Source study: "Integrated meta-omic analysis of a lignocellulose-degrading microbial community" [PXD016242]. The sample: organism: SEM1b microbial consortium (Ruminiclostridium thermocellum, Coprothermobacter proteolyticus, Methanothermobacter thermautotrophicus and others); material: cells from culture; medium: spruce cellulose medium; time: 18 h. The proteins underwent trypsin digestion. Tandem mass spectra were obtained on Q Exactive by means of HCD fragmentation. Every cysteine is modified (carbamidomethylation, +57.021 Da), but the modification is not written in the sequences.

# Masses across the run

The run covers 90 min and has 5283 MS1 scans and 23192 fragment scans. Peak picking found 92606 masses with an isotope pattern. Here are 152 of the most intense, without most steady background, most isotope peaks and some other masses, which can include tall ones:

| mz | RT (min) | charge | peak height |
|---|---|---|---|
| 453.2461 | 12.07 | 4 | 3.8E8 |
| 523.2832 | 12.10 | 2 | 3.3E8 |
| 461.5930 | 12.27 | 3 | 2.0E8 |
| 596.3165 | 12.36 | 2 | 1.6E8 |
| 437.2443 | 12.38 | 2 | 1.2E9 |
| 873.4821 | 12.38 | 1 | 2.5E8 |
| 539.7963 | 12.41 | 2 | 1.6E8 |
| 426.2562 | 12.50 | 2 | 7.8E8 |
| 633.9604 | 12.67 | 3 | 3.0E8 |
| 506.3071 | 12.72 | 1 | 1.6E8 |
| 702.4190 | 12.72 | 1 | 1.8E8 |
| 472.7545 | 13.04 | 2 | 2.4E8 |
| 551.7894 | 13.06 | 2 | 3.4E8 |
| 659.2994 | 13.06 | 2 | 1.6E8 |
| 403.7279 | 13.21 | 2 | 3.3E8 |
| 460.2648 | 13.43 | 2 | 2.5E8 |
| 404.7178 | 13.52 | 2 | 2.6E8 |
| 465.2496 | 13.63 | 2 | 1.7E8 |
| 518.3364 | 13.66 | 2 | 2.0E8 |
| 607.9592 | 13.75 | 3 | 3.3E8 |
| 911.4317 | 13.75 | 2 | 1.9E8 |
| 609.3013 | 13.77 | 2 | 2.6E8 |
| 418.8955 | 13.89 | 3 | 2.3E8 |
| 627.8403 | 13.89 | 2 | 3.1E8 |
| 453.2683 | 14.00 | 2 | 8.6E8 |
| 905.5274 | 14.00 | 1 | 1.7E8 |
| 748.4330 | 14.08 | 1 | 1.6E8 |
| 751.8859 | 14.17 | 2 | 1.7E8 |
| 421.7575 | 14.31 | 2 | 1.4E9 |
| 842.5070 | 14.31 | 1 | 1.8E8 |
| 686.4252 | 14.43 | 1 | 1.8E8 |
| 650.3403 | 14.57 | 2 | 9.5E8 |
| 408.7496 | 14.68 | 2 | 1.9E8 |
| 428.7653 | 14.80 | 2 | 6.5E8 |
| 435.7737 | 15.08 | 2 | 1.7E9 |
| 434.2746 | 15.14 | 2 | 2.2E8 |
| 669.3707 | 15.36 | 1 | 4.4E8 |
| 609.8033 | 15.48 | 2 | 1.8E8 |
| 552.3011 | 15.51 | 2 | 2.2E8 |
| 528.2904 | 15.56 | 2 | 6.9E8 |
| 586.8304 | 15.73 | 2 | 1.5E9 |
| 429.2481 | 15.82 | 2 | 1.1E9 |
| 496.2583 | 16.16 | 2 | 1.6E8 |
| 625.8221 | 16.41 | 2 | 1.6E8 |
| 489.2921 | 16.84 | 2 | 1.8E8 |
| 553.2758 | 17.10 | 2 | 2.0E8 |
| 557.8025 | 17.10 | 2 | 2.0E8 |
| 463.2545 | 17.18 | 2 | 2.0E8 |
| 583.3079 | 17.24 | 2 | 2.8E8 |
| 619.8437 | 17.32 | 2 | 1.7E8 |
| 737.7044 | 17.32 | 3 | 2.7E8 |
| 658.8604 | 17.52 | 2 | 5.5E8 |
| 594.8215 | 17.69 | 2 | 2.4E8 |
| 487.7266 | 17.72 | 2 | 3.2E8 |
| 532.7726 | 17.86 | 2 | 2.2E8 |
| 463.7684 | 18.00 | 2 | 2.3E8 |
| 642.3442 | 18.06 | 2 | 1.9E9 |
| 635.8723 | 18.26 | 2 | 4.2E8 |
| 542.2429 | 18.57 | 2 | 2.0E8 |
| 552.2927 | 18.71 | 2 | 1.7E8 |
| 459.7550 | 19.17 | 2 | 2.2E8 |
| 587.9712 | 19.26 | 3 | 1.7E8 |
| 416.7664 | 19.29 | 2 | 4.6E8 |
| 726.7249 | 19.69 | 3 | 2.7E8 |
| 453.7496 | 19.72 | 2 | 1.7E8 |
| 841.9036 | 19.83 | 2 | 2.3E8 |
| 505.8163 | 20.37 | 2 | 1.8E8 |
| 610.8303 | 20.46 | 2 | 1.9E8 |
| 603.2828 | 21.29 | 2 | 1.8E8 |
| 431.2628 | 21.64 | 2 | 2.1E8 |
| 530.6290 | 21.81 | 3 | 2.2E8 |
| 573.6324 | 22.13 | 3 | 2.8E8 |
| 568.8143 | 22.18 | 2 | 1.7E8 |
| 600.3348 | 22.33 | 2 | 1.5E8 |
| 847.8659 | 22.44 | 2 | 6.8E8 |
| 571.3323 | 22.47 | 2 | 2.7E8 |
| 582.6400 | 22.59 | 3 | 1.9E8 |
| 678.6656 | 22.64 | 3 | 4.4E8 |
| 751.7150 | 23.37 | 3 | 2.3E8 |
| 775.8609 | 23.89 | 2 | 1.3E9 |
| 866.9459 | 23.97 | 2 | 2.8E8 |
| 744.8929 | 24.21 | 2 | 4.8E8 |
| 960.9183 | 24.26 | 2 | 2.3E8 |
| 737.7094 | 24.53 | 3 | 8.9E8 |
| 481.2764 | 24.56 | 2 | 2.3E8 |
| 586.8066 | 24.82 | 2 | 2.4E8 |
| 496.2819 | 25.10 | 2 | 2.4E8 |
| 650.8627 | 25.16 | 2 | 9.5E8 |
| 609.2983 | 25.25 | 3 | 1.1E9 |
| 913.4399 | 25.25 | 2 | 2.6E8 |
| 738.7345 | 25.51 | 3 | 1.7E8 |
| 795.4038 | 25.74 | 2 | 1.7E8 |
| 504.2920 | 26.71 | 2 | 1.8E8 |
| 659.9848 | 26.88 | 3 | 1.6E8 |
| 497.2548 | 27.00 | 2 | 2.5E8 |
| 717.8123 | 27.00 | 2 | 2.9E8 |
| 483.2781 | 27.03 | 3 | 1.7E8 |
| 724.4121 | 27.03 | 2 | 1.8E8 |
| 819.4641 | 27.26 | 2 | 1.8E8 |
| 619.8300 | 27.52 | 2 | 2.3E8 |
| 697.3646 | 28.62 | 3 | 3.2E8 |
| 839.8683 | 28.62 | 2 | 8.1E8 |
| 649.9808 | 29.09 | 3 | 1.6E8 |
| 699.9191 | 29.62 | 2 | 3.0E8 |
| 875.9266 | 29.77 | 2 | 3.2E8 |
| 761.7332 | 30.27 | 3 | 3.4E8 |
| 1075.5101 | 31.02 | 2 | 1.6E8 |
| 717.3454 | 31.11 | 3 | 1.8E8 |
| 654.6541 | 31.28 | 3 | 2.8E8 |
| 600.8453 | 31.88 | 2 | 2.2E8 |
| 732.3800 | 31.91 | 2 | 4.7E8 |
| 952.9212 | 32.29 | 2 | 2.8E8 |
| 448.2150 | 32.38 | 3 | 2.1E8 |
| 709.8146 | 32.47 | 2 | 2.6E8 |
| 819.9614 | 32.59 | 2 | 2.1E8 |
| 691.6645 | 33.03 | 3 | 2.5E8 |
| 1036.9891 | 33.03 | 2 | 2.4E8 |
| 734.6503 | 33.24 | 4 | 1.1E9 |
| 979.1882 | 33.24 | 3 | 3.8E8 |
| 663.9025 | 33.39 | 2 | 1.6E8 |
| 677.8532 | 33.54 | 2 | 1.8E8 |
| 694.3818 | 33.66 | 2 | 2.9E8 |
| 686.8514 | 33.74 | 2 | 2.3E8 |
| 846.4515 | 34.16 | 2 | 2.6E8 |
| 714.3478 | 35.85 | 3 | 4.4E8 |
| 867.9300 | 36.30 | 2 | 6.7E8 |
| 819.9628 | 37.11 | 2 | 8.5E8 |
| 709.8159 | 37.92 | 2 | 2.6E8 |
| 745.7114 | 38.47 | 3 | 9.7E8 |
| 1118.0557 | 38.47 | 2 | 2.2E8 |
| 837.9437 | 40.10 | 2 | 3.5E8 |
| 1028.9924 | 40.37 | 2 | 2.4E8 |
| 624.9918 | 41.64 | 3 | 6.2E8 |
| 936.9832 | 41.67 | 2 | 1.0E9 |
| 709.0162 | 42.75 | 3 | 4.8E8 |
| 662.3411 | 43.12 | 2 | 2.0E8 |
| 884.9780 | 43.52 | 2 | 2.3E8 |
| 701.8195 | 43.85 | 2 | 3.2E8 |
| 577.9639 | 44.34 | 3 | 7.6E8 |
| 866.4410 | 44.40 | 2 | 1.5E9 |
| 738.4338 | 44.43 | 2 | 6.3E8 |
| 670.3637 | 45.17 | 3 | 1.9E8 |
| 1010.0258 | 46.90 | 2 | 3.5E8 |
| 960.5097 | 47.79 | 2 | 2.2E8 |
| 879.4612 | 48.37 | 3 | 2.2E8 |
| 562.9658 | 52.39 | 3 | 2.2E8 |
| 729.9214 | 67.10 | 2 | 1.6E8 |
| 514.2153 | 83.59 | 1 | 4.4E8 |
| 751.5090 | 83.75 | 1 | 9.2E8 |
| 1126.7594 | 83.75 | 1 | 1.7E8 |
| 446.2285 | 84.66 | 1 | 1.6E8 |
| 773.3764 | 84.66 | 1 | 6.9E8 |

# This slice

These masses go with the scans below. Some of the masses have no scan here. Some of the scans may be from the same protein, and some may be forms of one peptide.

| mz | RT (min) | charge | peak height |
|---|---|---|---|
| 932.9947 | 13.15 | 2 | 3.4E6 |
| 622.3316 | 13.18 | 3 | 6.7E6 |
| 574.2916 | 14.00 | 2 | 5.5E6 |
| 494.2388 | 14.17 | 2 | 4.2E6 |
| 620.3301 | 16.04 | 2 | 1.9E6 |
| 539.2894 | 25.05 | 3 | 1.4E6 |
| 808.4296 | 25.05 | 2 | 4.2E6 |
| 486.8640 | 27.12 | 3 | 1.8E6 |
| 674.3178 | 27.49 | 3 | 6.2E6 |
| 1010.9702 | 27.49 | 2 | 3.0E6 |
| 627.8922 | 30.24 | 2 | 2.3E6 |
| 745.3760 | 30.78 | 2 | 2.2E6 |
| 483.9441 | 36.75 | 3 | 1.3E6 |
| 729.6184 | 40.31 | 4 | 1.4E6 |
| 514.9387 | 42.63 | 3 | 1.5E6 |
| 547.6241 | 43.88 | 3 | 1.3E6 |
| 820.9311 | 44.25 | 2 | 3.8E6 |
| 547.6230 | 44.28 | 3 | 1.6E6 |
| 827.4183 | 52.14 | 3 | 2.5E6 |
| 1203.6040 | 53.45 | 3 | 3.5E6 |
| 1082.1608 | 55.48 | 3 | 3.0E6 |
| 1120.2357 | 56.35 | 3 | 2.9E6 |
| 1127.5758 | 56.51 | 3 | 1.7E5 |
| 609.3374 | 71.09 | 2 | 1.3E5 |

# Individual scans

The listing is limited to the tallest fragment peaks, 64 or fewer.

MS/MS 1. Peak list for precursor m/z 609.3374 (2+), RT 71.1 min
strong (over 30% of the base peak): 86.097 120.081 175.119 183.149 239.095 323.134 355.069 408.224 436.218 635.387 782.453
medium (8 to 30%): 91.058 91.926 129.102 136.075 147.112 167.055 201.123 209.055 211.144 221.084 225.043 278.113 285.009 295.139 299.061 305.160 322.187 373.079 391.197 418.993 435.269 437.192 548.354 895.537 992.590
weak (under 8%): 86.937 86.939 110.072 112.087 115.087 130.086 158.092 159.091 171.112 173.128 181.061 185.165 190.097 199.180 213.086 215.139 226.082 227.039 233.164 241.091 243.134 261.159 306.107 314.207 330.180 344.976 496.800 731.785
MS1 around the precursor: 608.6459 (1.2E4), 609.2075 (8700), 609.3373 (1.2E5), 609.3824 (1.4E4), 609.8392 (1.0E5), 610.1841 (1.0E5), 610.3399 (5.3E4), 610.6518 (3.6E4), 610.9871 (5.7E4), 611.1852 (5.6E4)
Ion assignments:
- Imm-L/I, 86.10
- Imm-R-NH3, 112.09
- Imm-F, 120.08
- y1-NH3, 158.09
- internal-SL-CO, 173.13
- y1, 175.12
- internal-PI-CO, 183.15
- internal-SL, 201.12
- b2-NH3, 209.06
- internal-PI, 211.14
- b2, 226.08
- internal-IF-CO, 233.16
- internal-IF, 261.16
- a3, 295.14
- y2-NH3, 305.16
- b3-NH3, 306.11
- internal-SLI, 314.21
- y2, 322.19
- b3, 323.13
- a4, 408.22
- y3, 435.27
- b4, 436.22
- y8(2+), 496.80
- y4, 548.35
- y5, 635.39
- y6, 782.45
- y7, 895.54
- y8, 992.59
Assignment: [-17.0265]-QNPIFSLIFR 99%
Protein: Methanogen output domain 1-containing protein (HA285_02150, A0A7J4MUI4, Methanothermobacter thermautotrophicus)

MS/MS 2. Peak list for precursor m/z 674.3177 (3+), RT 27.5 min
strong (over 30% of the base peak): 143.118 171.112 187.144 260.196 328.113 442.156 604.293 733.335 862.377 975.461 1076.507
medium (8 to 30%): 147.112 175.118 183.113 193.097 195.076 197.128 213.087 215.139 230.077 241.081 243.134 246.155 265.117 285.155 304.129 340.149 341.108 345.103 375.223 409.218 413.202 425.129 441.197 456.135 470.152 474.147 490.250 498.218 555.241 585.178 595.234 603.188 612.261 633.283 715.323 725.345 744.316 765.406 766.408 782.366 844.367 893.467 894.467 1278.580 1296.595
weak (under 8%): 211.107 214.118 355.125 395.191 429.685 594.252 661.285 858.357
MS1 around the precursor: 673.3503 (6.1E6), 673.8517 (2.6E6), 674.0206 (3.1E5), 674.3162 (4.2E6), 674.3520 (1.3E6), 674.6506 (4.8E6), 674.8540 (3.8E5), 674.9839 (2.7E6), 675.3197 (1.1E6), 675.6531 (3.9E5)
Ion assignments:
- a2, 143.12
- y1, 147.11
- b2, 171.11
- internal-TL-CO, 187.14
- internal-TL-H2O, 197.13
- internal-PD, 213.09
- internal-VN, 214.12
- internal-TL, 215.14
- internal-ND, 230.08
- internal-LE, 243.13
- y2, 260.20
- internal-YT, 265.12
- b3, 285.16
- internal-PDD, 328.11
- internal-NDD, 345.10
- y3, 375.22
- internal-PDDI, 441.20
- internal-NPDD, 442.16
- internal-ENDD, 474.15
- y4, 490.25
- internal-PDDIG, 498.22
- b6-H2O, 594.25
- b6-NH3, 595.23
- y5, 604.29
- b6, 612.26
- internal-PDDIGY, 661.29
- y6-H2O, 715.32
- b7, 725.35
- y6, 733.34
- b8, 782.37
- y7-H2O, 844.37
- y7, 862.38
- y8, 975.46
- y9, 1076.51
- y11-H2O, 1278.58
- y11, 1296.60
Assignment: AVNPDDIGYTLEENDDIK 99%
Protein: Alanine--glyoxylate aminotransferase family protein (HA285_06105, A0A7J4MWL7, Methanothermobacter thermautotrophicus)

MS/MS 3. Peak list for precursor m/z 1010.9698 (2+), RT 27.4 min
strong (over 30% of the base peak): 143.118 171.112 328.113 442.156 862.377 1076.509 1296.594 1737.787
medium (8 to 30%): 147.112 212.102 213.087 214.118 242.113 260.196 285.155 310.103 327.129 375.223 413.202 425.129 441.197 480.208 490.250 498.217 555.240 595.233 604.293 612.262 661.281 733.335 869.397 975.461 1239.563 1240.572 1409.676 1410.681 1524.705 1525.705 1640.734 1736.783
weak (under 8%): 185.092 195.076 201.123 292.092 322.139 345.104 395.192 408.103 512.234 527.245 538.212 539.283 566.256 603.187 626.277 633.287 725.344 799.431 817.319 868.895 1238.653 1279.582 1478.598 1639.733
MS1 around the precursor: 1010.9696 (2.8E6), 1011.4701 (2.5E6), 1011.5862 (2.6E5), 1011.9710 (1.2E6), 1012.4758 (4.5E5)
The same neutral mass as scan 2, in a different charge state and at about the same time. Shared peaks include that scan's y3, y4, y5, y6, y7, y8, y9 and y11.
Ion assignments:
- a2, 143.12
- y1, 147.11
- b2, 171.11
- internal-PD-CO, 185.09
- internal-NP, 212.10
- internal-PD, 213.09
- internal-VN, 214.12
- y2, 260.20
- b3, 285.16
- internal-GYT, 322.14
- internal-NPD, 327.13
- internal-PDD, 328.11
- internal-NDD, 345.10
- y3, 375.22
- internal-PDDI, 441.20
- internal-NPDD, 442.16
- b5-NH3, 480.21
- y4, 490.25
- internal-PDDIG, 498.22
- b6-NH3, 595.23
- y5, 604.29
- b6, 612.26
- internal-PDDIGY, 661.28
- b7, 725.34
- y6, 733.34
- y7, 862.38
- y15(2+), 868.90
- y15(2+)+i, 869.40
- y8, 975.46
- y9, 1076.51
- y10, 1239.56
- y10+i, 1240.57
- y11, 1296.59
- y12, 1409.68
- y12+i, 1410.68
- y13, 1524.71
- y13+i, 1525.71
- y14, 1639.73
- y14+i, 1640.73
- y15, 1736.78
- y15+i, 1737.79
Assignment: AVNPDDIGYTLEENDDIK 99%
Protein: Alanine--glyoxylate aminotransferase family protein (HA285_06105, A0A7J4MWL7, Methanothermobacter thermautotrophicus)

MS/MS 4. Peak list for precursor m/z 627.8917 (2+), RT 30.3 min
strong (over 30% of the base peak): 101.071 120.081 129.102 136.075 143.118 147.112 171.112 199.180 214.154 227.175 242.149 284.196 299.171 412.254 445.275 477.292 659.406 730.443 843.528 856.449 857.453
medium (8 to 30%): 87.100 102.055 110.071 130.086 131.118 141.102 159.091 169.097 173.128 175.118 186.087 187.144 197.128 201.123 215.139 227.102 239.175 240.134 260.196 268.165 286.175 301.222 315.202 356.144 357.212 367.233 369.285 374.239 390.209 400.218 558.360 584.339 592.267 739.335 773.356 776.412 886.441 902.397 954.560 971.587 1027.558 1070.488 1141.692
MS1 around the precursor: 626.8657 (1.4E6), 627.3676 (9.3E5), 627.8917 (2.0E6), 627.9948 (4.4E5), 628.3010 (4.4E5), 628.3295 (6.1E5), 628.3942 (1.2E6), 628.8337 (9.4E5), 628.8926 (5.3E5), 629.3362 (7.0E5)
Ion assignments:
- Imm-Q, 101.07
- y1-H2O, 129.10
- y1-NH3, 130.09
- a2, 143.12
- y1, 147.11
- b2, 171.11
- y2, 260.20
- internal-IAT-H2O, 268.17
- b3, 284.20
- internal-IAT, 286.18
- internal-GIQ, 299.17
- y3-NH3, 357.21
- y3, 374.24
- internal-TIAN, 400.22
- b4, 412.25
- y4, 445.28
- y9-H2O(2+), 477.29
- y5, 558.36
- y6, 659.41
- y7, 730.44
- y8, 843.53
- y9-NH3, 954.56
- y9, 971.59
- y11, 1141.69
Assignment: IGIQIATIANIK 99%
Protein: K(+)-insensitive pyrophosphate-energized proton pump (hppA, A3DFC7, Acetivibrio thermocellus)

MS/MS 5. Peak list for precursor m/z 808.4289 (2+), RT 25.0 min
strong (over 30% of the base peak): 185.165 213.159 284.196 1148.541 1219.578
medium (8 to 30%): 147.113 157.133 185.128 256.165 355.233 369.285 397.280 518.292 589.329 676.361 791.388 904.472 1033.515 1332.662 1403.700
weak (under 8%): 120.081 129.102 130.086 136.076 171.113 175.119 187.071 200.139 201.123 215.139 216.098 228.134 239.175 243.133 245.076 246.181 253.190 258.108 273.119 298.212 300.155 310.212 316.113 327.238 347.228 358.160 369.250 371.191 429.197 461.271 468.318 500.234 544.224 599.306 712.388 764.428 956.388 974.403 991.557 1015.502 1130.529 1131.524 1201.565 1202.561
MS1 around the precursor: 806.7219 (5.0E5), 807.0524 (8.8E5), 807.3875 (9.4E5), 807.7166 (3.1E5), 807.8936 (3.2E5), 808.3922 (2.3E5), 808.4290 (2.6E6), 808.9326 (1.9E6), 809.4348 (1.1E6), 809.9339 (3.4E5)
Ion assignments:
- y1-H2O, 129.10
- y1-NH3, 130.09
- y1, 147.11
- internal-IA-CO, 157.13
- internal-IA, 185.13
- a2, 185.17
- internal-AD, 187.07
- internal-TV, 201.12
- b2, 213.16
- internal-EL-CO, 215.14
- internal-NT, 216.10
- internal-EL, 243.13
- internal-DE, 245.08
- y2, 246.18
- internal-AIA, 256.17
- internal-GNT, 273.12
- b3, 284.20
- internal-IAI, 298.21
- internal-IAD, 300.16
- internal-ADE, 316.11
- y3, 347.23
- internal-DEL, 358.16
- internal-IAIA, 369.25
- a4, 369.29
- internal-AIAD, 371.19
- b4, 397.28
- internal-IADE, 429.20
- y4, 461.27
- b5, 468.32
- y5, 518.29
- y6, 589.33
- y7, 676.36
- b7, 712.39
- y8, 791.39
- y9, 904.47
- y10-H2O, 1015.50
- y10, 1033.52
- y11-H2O, 1130.53
- y11-NH3, 1131.52
- y11, 1148.54
- y12-H2O, 1201.57
- y12-NH3, 1202.56
- y12, 1219.58
- y13, 1332.66
- y14, 1403.70
Assignment: VIAIADELDSAGNTVK 99%
Protein: K(+)-insensitive pyrophosphate-energized proton pump (hppA, A3DFC7, Acetivibrio thermocellus)

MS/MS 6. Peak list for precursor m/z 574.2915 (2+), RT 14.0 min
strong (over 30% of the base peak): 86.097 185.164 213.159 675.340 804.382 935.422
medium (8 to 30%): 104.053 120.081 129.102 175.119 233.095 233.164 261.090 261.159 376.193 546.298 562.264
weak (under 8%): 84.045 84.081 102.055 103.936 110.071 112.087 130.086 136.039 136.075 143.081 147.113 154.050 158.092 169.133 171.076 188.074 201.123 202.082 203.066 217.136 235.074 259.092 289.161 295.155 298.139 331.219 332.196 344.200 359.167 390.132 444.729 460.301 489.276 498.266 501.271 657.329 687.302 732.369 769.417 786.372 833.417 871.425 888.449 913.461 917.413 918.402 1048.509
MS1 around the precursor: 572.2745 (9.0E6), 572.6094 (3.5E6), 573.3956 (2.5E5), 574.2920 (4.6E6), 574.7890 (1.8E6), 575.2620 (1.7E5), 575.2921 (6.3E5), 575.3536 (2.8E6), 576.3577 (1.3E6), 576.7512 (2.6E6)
Ion assignments:
- Imm-E-H2O, 84.05
- Imm-L/I, 86.10
- Imm-E, 102.06
- Imm-M, 104.05
- Imm-R-NH3, 112.09
- y1-NH3, 158.09
- y1, 175.12
- a2, 185.16
- internal-LS, 201.12
- internal-SN, 202.08
- b2, 213.16
- internal-ME-CO, 233.10
- internal-EE, 259.09
- internal-ME, 261.09
- y2, 289.16
- b3, 344.20
- y3-NH3, 359.17
- y3, 376.19
- internal-MEE, 390.13
- y4, 489.28
- y5, 546.30
- y6-H2O, 657.33
- y6, 675.34
- y7-H2O, 786.37
- y7, 804.38
- y8-H2O, 917.41
- y8-NH3, 918.40
- y8, 935.42
- y9, 1048.51
Assignment: VIMEEGLSNR 99%
Protein: Alanine--glyoxylate aminotransferase family protein (HA285_06105, A0A7J4MWL7, Methanothermobacter thermautotrophicus)

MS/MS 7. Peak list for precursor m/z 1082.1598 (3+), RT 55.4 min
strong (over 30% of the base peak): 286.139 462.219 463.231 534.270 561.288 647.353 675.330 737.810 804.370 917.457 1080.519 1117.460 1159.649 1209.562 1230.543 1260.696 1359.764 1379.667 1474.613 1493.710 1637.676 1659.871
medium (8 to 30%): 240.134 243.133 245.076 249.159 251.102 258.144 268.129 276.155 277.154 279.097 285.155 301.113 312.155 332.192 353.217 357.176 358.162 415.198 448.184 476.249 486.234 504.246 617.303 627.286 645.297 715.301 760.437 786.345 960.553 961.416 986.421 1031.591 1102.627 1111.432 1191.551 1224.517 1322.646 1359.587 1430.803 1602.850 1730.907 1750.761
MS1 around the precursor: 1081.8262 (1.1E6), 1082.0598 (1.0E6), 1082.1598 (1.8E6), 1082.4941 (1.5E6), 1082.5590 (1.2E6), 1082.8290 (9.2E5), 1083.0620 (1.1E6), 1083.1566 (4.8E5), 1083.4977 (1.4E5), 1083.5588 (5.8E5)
Ion assignments: nothing assigned
Assignment: not identified

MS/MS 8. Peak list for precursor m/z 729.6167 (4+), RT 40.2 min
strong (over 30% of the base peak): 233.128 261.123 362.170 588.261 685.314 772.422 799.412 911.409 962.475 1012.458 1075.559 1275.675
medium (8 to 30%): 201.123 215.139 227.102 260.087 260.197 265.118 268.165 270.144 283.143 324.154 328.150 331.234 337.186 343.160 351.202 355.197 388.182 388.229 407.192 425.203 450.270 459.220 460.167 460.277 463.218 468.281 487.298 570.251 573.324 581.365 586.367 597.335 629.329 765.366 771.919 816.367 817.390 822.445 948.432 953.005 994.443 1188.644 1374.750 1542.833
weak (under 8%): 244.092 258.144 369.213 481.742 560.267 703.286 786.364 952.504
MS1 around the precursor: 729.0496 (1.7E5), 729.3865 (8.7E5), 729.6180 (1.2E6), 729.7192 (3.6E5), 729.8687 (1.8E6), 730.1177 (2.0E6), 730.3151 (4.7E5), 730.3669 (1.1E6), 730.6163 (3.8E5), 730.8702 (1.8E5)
Ion assignments:
- internal-SL, 201.12
- internal-EP, 227.10
- internal-PY-CO, 233.13
- internal-GDA, 244.09
- internal-AVS, 258.14
- internal-SGD, 260.09
- y2, 260.20
- internal-PY, 261.12
- internal-YT, 265.12
- internal-PAV, 268.17
- internal-TPA, 270.14
- internal-EPP, 324.15
- internal-PET, 328.15
- y3, 331.23
- b7(2+), 343.16
- internal-PAVS, 355.20
- internal-TPY, 362.17
- internal-TPAV, 369.21
- b4, 388.18
- internal-PPET, 425.20
- b5, 459.22
- y4, 460.28
- internal-TPYT, 463.22
- internal-PAVSL, 468.28
- y8(2+), 481.74
- a6, 560.27
- b6-H2O, 570.25
- internal-PAVSLI, 581.37
- b6, 588.26
- y5, 597.34
- internal-PYTPAV, 629.33
- b7, 685.31
- y14(2+), 771.92
- y14(2+)+i, 772.42
- y7, 799.41
- y15(2+), 822.45
- b9, 911.41
- y17(2+), 952.50
- y17(2+)+i, 953.01
- y8, 962.48
- b10-H2O, 994.44
- b10, 1012.46
- y9, 1075.56
- y10, 1188.64
- y11, 1275.68
- y12, 1374.75
- y14, 1542.83
Assignment: KSGDAEPPETPYTPAVSLIYAMHEALK 99%
Protein: Alanine--glyoxylate aminotransferase family protein (HA285_06105, A0A7J4MWL7, Methanothermobacter thermautotrophicus)

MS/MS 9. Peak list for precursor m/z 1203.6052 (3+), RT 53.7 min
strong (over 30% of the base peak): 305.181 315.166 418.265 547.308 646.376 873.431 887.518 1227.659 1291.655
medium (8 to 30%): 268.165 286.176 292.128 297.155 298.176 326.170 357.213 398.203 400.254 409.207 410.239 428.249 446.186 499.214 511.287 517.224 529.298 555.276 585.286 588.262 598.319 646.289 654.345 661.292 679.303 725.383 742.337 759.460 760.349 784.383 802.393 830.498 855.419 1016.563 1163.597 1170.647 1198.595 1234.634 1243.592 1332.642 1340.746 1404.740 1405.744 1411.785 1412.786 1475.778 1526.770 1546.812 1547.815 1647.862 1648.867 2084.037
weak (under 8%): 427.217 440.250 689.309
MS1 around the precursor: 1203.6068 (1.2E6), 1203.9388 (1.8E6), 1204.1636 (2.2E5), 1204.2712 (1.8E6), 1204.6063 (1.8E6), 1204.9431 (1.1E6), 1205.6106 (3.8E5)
Ion assignments: nothing assigned
Assignment: unknown

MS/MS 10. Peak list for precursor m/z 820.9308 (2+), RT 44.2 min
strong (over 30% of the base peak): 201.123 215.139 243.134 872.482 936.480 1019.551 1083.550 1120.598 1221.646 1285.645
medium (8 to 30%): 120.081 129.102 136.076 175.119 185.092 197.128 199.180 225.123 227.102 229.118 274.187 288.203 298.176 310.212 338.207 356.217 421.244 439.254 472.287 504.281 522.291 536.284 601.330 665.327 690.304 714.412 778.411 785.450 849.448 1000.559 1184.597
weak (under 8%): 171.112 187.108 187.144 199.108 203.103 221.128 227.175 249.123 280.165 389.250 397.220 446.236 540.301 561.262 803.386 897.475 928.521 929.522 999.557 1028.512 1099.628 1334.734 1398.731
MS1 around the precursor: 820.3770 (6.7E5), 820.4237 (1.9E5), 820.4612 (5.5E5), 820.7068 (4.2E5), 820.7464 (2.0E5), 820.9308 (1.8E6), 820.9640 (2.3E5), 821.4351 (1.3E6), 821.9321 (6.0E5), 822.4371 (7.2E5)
Ion assignments:
- Imm-F, 120.08
- y1, 175.12
- internal-TT-H2O, 185.09
- internal-LI-CO, 199.18
- internal-TT, 203.10
- a2, 215.14
- internal-TF-CO, 221.13
- b2-H2O, 225.12
- internal-LI, 227.18
- b2, 243.13
- internal-TF, 249.12
- y2, 288.20
- b3-H2O, 338.21
- b3, 356.22
- y3, 389.25
- b4-H2O, 439.25
- y4-CH4SO, 472.29
- y4, 536.28
- b5-H2O, 540.30
- y5-CH4SO, 601.33
- y5, 665.33
- y6-CH4SO, 714.41
- y6, 778.41
- y7-CH4SO, 785.45
- y7, 849.45
- y8-CH4SO, 872.48
- y8, 936.48
- y9-CH4SO, 1019.55
- y9, 1083.55
- y10-CH4SO, 1120.60
- y10, 1184.60
- y11-CH4SO, 1221.65
- y11, 1285.65
- y12-CH4SO, 1334.73
- y12, 1398.73
Assignment: ELITTFSALEM[+15.9949]TLR 99%
Protein: Alanine--glyoxylate aminotransferase family protein (HA285_06105, A0A7J4MWL7, Methanothermobacter thermautotrophicus)

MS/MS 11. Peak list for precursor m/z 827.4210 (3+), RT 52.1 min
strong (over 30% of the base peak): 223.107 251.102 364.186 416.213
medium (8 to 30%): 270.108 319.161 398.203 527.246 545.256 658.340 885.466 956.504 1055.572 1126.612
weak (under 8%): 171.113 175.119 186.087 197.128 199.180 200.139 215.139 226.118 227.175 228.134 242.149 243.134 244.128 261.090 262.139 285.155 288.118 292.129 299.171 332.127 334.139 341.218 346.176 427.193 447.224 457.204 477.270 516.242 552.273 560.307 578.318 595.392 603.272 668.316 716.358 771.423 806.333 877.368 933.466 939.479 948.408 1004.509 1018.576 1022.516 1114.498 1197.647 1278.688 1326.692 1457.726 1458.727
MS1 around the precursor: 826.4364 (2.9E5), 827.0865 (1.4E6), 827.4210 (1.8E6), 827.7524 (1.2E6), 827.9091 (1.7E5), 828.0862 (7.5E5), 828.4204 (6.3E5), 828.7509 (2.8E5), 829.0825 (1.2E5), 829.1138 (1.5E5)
Ion assignments:
- internal-AV, 171.11
- internal-AN, 186.09
- internal-LT-H2O, 197.13
- internal-LL-CO, 199.18
- internal-NI-CO, 200.14
- internal-LT, 215.14
- a2, 223.11
- internal-LL, 227.18
- internal-NI, 228.13
- internal-AAV, 242.15
- internal-IE, 243.13
- y2-H2O, 244.13
- b2, 251.10
- internal-ME, 261.09
- y2, 262.14
- internal-PGD, 270.11
- internal-VAN, 285.16
- internal-ANI, 299.17
- y3, 319.16
- internal-AME, 332.13
- internal-NII, 341.22
- b3-H2O, 346.18
- b3, 364.19
- y4-H2O, 398.20
- y4, 416.21
- b4, 477.27
- y5-H2O, 527.25
- y5, 545.26
- b5-H2O, 560.31
- b5, 578.32
- y6, 658.34
- y7, 771.42
- y8, 885.47
- b10-H2O, 933.47
- y9-NH3, 939.48
- y9, 956.50
- b11-H2O, 1004.51
- b11, 1022.52
- y10, 1055.57
- y11, 1126.61
- y12, 1197.65
- y13, 1326.69
- y14, 1457.73
- y14+i, 1458.73
Assignment: SYLLTGSGTAAMEAAVANIIEPGDK as its M+1 isotope 99%
Protein: Alanine--glyoxylate aminotransferase family protein (HA285_06105, A0A7J4MWL7, Methanothermobacter thermautotrophicus)

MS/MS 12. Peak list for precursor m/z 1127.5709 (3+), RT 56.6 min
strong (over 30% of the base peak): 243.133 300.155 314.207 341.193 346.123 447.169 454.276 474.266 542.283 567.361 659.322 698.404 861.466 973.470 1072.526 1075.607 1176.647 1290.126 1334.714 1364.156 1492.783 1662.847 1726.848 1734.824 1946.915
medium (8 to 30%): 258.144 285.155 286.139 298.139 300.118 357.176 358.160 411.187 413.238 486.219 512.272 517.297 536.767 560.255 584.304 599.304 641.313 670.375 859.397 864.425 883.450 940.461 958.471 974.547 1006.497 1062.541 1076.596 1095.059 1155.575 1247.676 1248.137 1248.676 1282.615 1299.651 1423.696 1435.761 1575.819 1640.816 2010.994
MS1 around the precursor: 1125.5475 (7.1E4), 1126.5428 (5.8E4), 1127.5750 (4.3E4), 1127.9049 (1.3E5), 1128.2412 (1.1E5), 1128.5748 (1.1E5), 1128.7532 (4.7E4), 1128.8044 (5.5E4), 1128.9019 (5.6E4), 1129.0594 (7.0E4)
Ion assignments:
- internal-AVS, 258.14
- internal-AVN, 285.16
- internal-EGV, 286.14
- b3, 300.16
- internal-DLE, 358.16
- b4, 413.24
- y4, 474.27
- y10(2+), 536.77
- b5, 542.28
- y11-H2O(2+), 584.30
- y10, 1072.53
- y12-NH3, 1282.62
- y25(2+), 1290.13
- y12, 1299.65
Assignment: ALDLELFPDEAVSSTTVTAVNLPEGVTDGELR with a sodium ion in place of a proton (+21.982 Da) (unlocalised) 40%
Protein: Alanine--glyoxylate aminotransferase family protein (HA285_06105, A0A7J4MWL7, Methanothermobacter thermautotrophicus), if the peptide is right

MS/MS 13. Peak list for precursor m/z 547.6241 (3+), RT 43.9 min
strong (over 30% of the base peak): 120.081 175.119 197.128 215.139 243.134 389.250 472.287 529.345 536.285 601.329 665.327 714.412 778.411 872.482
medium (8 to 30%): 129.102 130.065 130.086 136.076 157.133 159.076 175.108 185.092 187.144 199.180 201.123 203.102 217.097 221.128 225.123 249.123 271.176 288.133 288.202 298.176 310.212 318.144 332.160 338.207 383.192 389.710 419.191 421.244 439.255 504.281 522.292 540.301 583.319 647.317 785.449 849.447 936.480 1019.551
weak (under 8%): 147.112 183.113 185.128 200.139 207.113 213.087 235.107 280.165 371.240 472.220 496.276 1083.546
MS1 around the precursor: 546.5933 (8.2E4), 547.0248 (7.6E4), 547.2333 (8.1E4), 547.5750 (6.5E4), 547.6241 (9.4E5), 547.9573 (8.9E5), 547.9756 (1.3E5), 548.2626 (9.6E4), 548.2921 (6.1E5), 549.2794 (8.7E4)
The same neutral mass as scan 10, at another charge and at about the same time. Shared peaks include that scan's y2, y3, y4, y5, y6, y7, y8 and y9.
Ion assignments:
- Imm-F, 120.08
- internal-AL-CO, 157.13
- internal-SA, 159.08
- internal-TT-CO, 175.11
- y1, 175.12
- internal-TT-H2O, 185.09
- internal-AL, 185.13
- internal-TT, 203.10
- internal-FS-CO, 207.11
- a2, 215.14
- internal-FS-H2O, 217.10
- internal-TF-CO, 221.13
- b2-H2O, 225.12
- internal-FS, 235.11
- b2, 243.13
- internal-TF, 249.12
- y2-NH3, 271.18
- y2, 288.20
- b3-H2O, 338.21
- y3-H2O, 371.24
- y3, 389.25
- y6(2+), 389.71
- b4-H2O, 439.26
- y4-CH4SO, 472.29
- y4, 536.29
- b5-H2O, 540.30
- y5-CH4SO, 601.33
- y5-H2O, 647.32
- y5, 665.33
- y6-CH4SO, 714.41
- y6, 778.41
- y7-CH4SO, 785.45
- y7, 849.45
- y8-CH4SO, 872.48
- y8, 936.48
- y9-CH4SO, 1019.55
- y9, 1083.55
Assignment: ELITTFSALEM[+15.9949]TLR 99%
Protein: Alanine--glyoxylate aminotransferase family protein (HA285_06105, A0A7J4MWL7, Methanothermobacter thermautotrophicus)

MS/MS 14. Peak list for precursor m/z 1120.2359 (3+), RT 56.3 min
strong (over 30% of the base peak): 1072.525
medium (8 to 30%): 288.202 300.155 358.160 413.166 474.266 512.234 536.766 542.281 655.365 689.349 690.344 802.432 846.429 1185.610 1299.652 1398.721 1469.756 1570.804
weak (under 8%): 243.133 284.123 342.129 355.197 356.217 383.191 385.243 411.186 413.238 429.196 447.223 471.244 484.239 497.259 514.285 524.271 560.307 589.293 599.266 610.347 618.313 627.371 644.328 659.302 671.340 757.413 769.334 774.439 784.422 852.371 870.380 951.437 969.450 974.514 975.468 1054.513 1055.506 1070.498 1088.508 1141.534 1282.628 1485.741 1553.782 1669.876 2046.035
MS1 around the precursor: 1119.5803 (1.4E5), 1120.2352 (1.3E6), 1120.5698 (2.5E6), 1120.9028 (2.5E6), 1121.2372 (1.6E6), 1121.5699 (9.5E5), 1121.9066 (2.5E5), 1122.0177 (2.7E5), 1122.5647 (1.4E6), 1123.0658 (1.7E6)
Ion assignments:
- internal-LE, 243.13
- internal-PEG, 284.12
- y2, 288.20
- b3, 300.16
- internal-PDE, 342.13
- internal-LEL, 356.22
- internal-DLE, 358.16
- internal-PEGV, 383.19
- a4, 385.24
- internal-PDEA, 413.17
- b4, 413.24
- internal-LDLE, 471.24
- y4, 474.27
- internal-PEGVT, 484.24
- internal-PDEAV, 512.23
- a5, 514.29
- b5-H2O, 524.27
- y10(2+), 536.77
- b5, 542.28
- y5, 589.29
- internal-PDEAVS, 599.27
- a6, 627.37
- b6, 655.37
- y6, 690.34
- a7, 774.44
- b7-H2O, 784.42
- b7, 802.43
- y8, 846.43
- y9, 975.47
- y10-H2O, 1054.51
- y10-NH3, 1055.51
- y10, 1072.53
- y11, 1185.61
- y12-NH3, 1282.63
- y12, 1299.65
- y13, 1398.72
- y14, 1469.76
- y15-NH3, 1553.78
- y15, 1570.80
- y16, 1669.88
- y20, 2046.04
Assignment: ALDLELFPDEAVSSTTVTAVNLPEGVTDGELR 99%
Protein: Alanine--glyoxylate aminotransferase family protein (HA285_06105, A0A7J4MWL7, Methanothermobacter thermautotrophicus)

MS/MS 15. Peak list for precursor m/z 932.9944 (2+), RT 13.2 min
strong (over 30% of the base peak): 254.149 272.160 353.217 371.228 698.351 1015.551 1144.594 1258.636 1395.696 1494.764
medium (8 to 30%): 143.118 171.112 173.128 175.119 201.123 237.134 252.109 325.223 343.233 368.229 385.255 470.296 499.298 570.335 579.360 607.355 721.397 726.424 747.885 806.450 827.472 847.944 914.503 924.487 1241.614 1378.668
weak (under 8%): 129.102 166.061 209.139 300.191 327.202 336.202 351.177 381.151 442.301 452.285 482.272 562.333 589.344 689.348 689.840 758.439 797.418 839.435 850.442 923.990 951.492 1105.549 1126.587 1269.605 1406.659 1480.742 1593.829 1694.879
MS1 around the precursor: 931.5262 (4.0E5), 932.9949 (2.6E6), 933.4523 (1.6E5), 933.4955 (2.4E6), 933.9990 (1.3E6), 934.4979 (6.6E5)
Ion assignments:
- a2, 143.12
- b2, 171.11
- internal-VT-CO, 173.13
- y1, 175.12
- internal-VT, 201.12
- internal-VH-CO, 209.14
- internal-VH, 237.13
- internal-HN, 252.11
- b3-H2O, 254.15
- b3, 272.16
- internal-VTV, 300.19
- internal-VVH, 336.20
- a4, 343.23
- internal-VHN, 351.18
- b4-H2O, 353.22
- y3-NH3, 368.23
- b4, 371.23
- internal-HNE, 381.15
- y3, 385.26
- a5, 442.30
- b5-H2O, 452.29
- b5, 470.30
- y4-NH3, 482.27
- y4, 499.30
- y5, 570.34
- a6, 579.36
- b6-H2O, 589.34
- b6, 607.36
- y13-H2O(2+), 689.35
- y13-NH3(2+), 689.84
- y13(2+), 698.35
- b7, 721.40
- y7, 726.42
- y14(2+), 747.89
- y15(2+), 797.42
- y8, 827.47
- y16-NH3(2+), 839.44
- y16(2+), 847.94
- b8, 850.44
- y9, 914.50
- precursor-H2O(2+), 923.99
- precursor-NH3(2+), 924.49
- b9, 951.49
- y10, 1015.55
- y11-H2O, 1126.59
- y11, 1144.59
- y12-NH3, 1241.61
- y12, 1258.64
- y13-NH3, 1378.67
- y13, 1395.70
- b15, 1480.74
- y14, 1494.76
- y15, 1593.83
- y16, 1694.88
Assignment: AVTVVHNETSTGVANPIR 99%
Protein: Alanine--glyoxylate aminotransferase family protein (HA285_06105, A0A7J4MWL7, Methanothermobacter thermautotrophicus)

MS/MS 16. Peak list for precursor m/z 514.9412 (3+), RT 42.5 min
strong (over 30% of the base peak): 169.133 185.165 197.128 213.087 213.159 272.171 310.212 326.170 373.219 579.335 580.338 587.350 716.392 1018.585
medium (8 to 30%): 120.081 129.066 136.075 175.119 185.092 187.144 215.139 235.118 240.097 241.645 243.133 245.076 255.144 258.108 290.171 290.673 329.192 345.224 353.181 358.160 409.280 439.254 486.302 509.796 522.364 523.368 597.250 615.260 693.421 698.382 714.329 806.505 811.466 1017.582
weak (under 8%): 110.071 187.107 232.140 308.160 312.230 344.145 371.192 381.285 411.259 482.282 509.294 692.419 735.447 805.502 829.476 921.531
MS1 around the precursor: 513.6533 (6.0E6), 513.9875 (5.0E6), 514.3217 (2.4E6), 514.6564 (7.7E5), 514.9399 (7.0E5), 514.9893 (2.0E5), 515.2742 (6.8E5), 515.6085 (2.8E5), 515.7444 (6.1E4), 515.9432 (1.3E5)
Ion assignments:
- y1, 175.12
- b2-H2O, 240.10
- y2-NH3, 255.14
- b2, 258.11
- y2, 272.17
- internal-EDV, 344.15
- b3-H2O, 353.18
- internal-LED, 358.16
- b3, 371.19
- y3, 373.22
- y4, 486.30
- y5, 587.35
- b5-H2O, 597.25
- b5, 615.26
- y6-H2O, 698.38
- b6, 714.33
- y6, 716.39
- y7-H2O, 811.47
- y7, 829.48
Assignment: EQLEDVLETLTPR 90%
Protein: RNA polymerase sigma factor SigA (sigA, F4LSZ8, Tepidanaerobacter acetatoxydans)

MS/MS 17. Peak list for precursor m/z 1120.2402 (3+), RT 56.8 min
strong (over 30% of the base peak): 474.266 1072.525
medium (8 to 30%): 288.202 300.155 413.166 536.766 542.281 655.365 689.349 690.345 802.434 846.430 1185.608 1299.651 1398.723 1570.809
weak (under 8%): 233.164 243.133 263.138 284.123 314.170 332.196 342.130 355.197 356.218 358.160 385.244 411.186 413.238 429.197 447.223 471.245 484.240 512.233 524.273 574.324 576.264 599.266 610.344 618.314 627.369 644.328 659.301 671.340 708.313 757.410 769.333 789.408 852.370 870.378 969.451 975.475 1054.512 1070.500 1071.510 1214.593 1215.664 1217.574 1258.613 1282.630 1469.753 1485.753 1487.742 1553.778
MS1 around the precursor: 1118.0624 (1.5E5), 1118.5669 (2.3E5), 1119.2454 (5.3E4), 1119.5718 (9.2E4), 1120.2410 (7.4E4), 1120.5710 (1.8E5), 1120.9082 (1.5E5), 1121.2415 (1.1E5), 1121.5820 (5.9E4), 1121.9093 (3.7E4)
The same precursor as scan 14 and at about the same time. Recurring here: scan 14's y9, y10, y10(2+), y11, y12, y13, y14 and y15.
Ion assignments:
- internal-LE, 243.13
- internal-PEG, 284.12
- y2, 288.20
- b3, 300.16
- internal-PDE, 342.13
- internal-LEL, 356.22
- internal-DLE, 358.16
- a4, 385.24
- internal-PDEA, 413.17
- b4, 413.24
- internal-LDLE, 471.25
- y4, 474.27
- internal-PEGVT, 484.24
- internal-PDEAV, 512.23
- b5-H2O, 524.27
- y10(2+), 536.77
- b5, 542.28
- internal-PDEAVS, 599.27
- a6, 627.37
- b6, 655.37
- y6, 690.35
- y7, 789.41
- b7, 802.43
- y8, 846.43
- y9, 975.48
- y10-H2O, 1054.51
- y10, 1072.53
- y11, 1185.61
- b11, 1214.59
- y12-NH3, 1282.63
- y12, 1299.65
- y13, 1398.72
- y14, 1469.75
- y15-NH3, 1553.78
- y15, 1570.81
Assignment: ALDLELFPDEAVSSTTVTAVNLPEGVTDGELR 99%
Protein: Alanine--glyoxylate aminotransferase family protein (HA285_06105, A0A7J4MWL7, Methanothermobacter thermautotrophicus)

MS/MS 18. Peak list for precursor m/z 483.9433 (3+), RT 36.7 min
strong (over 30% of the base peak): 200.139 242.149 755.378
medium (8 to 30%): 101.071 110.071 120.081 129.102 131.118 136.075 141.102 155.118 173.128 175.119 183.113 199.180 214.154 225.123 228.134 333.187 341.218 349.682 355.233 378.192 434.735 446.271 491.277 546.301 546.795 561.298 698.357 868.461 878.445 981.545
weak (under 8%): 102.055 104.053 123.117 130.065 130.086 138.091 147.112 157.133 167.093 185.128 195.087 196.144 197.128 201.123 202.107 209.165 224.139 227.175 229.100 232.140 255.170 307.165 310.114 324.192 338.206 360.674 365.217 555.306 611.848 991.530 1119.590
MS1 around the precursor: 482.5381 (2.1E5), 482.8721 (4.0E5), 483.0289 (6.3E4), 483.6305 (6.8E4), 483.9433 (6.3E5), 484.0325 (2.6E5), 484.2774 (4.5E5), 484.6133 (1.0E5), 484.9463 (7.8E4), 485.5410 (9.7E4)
Ion assignments:
- Imm-Q, 101.07
- Imm-H, 110.07
- internal-GH-CO, 167.09
- y1, 175.12
- internal-GH, 195.09
- internal-LL-CO, 199.18
- a2, 200.14
- internal-LQ-CO, 214.15
- internal-LL, 227.18
- b2, 228.13
- y2, 232.14
- internal-LQ, 242.15
- internal-GHD, 310.11
- b3-NH3, 324.19
- y3, 333.19
- b3, 341.22
- y6(2+), 349.68
- internal-LLQ, 355.23
- y7(2+), 378.19
- y8(2+), 434.74
- y4, 446.27
- y9(2+), 491.28
- y10-H2O(2+), 546.30
- y10-NH3(2+), 546.80
- y10(2+), 555.31
- y5, 561.30
- y11(2+), 611.85
- y6, 698.36
- y7, 755.38
- y8, 868.46
- y9, 981.55
Assignment: NLLQIIGHDITGR 99%
Protein: Methanogen output domain 1-containing protein (HA285_02150, A0A7J4MUI4, Methanothermobacter thermautotrophicus)

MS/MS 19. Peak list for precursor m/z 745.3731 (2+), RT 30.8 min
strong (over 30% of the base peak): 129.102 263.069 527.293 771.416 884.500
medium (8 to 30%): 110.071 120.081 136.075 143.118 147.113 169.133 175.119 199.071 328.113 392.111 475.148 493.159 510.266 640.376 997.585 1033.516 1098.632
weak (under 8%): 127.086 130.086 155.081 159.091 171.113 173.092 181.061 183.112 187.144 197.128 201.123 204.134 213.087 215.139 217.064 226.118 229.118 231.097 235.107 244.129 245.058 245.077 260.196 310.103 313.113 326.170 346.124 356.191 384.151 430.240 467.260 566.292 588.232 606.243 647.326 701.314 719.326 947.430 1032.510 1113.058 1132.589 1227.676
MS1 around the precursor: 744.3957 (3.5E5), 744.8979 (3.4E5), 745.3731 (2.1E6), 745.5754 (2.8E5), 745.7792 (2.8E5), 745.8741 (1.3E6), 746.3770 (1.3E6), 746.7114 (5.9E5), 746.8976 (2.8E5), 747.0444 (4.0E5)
Ion assignments:
- internal-PG-CO, 127.09
- internal-PG, 155.08
- y1, 175.12
- internal-TL-CO, 187.14
- internal-TL-H2O, 197.13
- b2-CH4SO, 199.07
- internal-ET-H2O, 213.09
- internal-TL, 215.14
- internal-ET, 231.10
- b2-H2O, 245.06
- internal-DE, 245.08
- b2, 263.07
- b3-CH4SO, 328.11
- internal-DET, 346.12
- y3-NH3, 356.19
- b3, 392.11
- y4, 430.24
- b4-H2O, 475.15
- b4, 493.16
- y5-NH3, 510.27
- y5, 527.29
- b5-H2O, 588.23
- b5, 606.24
- y6, 640.38
- b6-H2O, 701.31
- b6, 719.33
- y7, 771.42
- y8, 884.50
- y9, 997.59
- y10, 1098.63
- y11, 1227.68
Assignment: M[+15.9949]DETLLMIPGPTR 99%
Protein: Alanine--glyoxylate aminotransferase family protein (HA285_06105, A0A7J4MWL7, Methanothermobacter thermautotrophicus)

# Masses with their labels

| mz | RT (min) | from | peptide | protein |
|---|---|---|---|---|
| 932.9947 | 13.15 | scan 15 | AVTVVHNETSTGVANPIR | Alanine--glyoxylate aminotransferase family protein (A0A7J4MWL7) |
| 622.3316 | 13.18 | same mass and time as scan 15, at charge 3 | AVTVVHNETSTGVANPIR | Alanine--glyoxylate aminotransferase family protein (A0A7J4MWL7) |
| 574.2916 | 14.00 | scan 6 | VIMEEGLSNR | Alanine--glyoxylate aminotransferase family protein (A0A7J4MWL7) |
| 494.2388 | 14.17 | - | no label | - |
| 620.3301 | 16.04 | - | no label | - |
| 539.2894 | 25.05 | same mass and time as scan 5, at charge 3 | VIAIADELDSAGNTVK | hppA |
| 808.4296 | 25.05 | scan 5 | VIAIADELDSAGNTVK | hppA |
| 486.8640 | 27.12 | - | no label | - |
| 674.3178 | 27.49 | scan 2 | AVNPDDIGYTLEENDDIK | Alanine--glyoxylate aminotransferase family protein (A0A7J4MWL7) |
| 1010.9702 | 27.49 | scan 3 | AVNPDDIGYTLEENDDIK | Alanine--glyoxylate aminotransferase family protein (A0A7J4MWL7) |
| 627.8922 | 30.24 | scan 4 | IGIQIATIANIK | hppA |
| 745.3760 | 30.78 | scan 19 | M[+15.9949]DETLLMIPGPTR | Alanine--glyoxylate aminotransferase family protein (A0A7J4MWL7) |
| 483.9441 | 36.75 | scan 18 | NLLQIIGHDITGR | Methanogen output domain 1-containing protein (A0A7J4MUI4) |
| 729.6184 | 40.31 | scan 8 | KSGDAEPPETPYTPAVSLIYAMHEALK | Alanine--glyoxylate aminotransferase family protein (A0A7J4MWL7) |
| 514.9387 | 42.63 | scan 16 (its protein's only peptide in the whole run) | EQLEDVLETLTPR | sigA (rests on one peptide) |
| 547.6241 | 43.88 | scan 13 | ELITTFSALEM[+15.9949]TLR | Alanine--glyoxylate aminotransferase family protein (A0A7J4MWL7) |
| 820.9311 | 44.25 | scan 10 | ELITTFSALEM[+15.9949]TLR | Alanine--glyoxylate aminotransferase family protein (A0A7J4MWL7) |
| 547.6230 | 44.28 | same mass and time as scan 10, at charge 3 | ELITTFSALEM[+15.9949]TLR | Alanine--glyoxylate aminotransferase family protein (A0A7J4MWL7) |
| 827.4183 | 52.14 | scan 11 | SYLLTGSGTAAMEAAVANIIEPGDK as its M+1 isotope | Alanine--glyoxylate aminotransferase family protein (A0A7J4MWL7) |
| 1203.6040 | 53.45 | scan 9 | no label | - |
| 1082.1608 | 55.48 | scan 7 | no label | - |
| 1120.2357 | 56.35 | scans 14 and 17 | ALDLELFPDEAVSSTTVTAVNLPEGVTDGELR | Alanine--glyoxylate aminotransferase family protein (A0A7J4MWL7) |
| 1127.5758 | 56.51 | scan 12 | ALDLELFPDEAVSSTTVTAVNLPEGVTDGELR with a sodium ion in place of a proton (+21.982 Da) (unlocalised) (only a guess) | Alanine--glyoxylate aminotransferase family protein (A0A7J4MWL7), if the peptide is right |
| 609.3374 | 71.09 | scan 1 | [-17.0265]-QNPIFSLIFR | Methanogen output domain 1-containing protein (A0A7J4MUI4) |

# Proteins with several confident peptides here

- Scans 1 and 18: 2 peptides of Methanogen output domain 1-containing protein (HA285_02150, A0A7J4MUI4, Methanothermobacter thermautotrophicus). These scans cover residues 235-247 and 370-379 of its 415 residues.
- Scans 2, 3, 6, 8, 10, 11, 13, 14, 15, 17 and 19: 8 peptides of Alanine--glyoxylate aminotransferase family protein (HA285_06105, A0A7J4MWL7, Methanothermobacter thermautotrophicus). These scans cover residues 1-13, 55-79, 113-148, 229-265, 282-313 and 348-361 of its 385 residues. Scan 12 may belong here too.
- Scans 4 and 5: 2 peptides of K(+)-insensitive pyrophosphate-energized proton pump (hppA, A3DFC7, Acetivibrio thermocellus). These scans cover residues 110-121 and 449-464 of its 694 residues.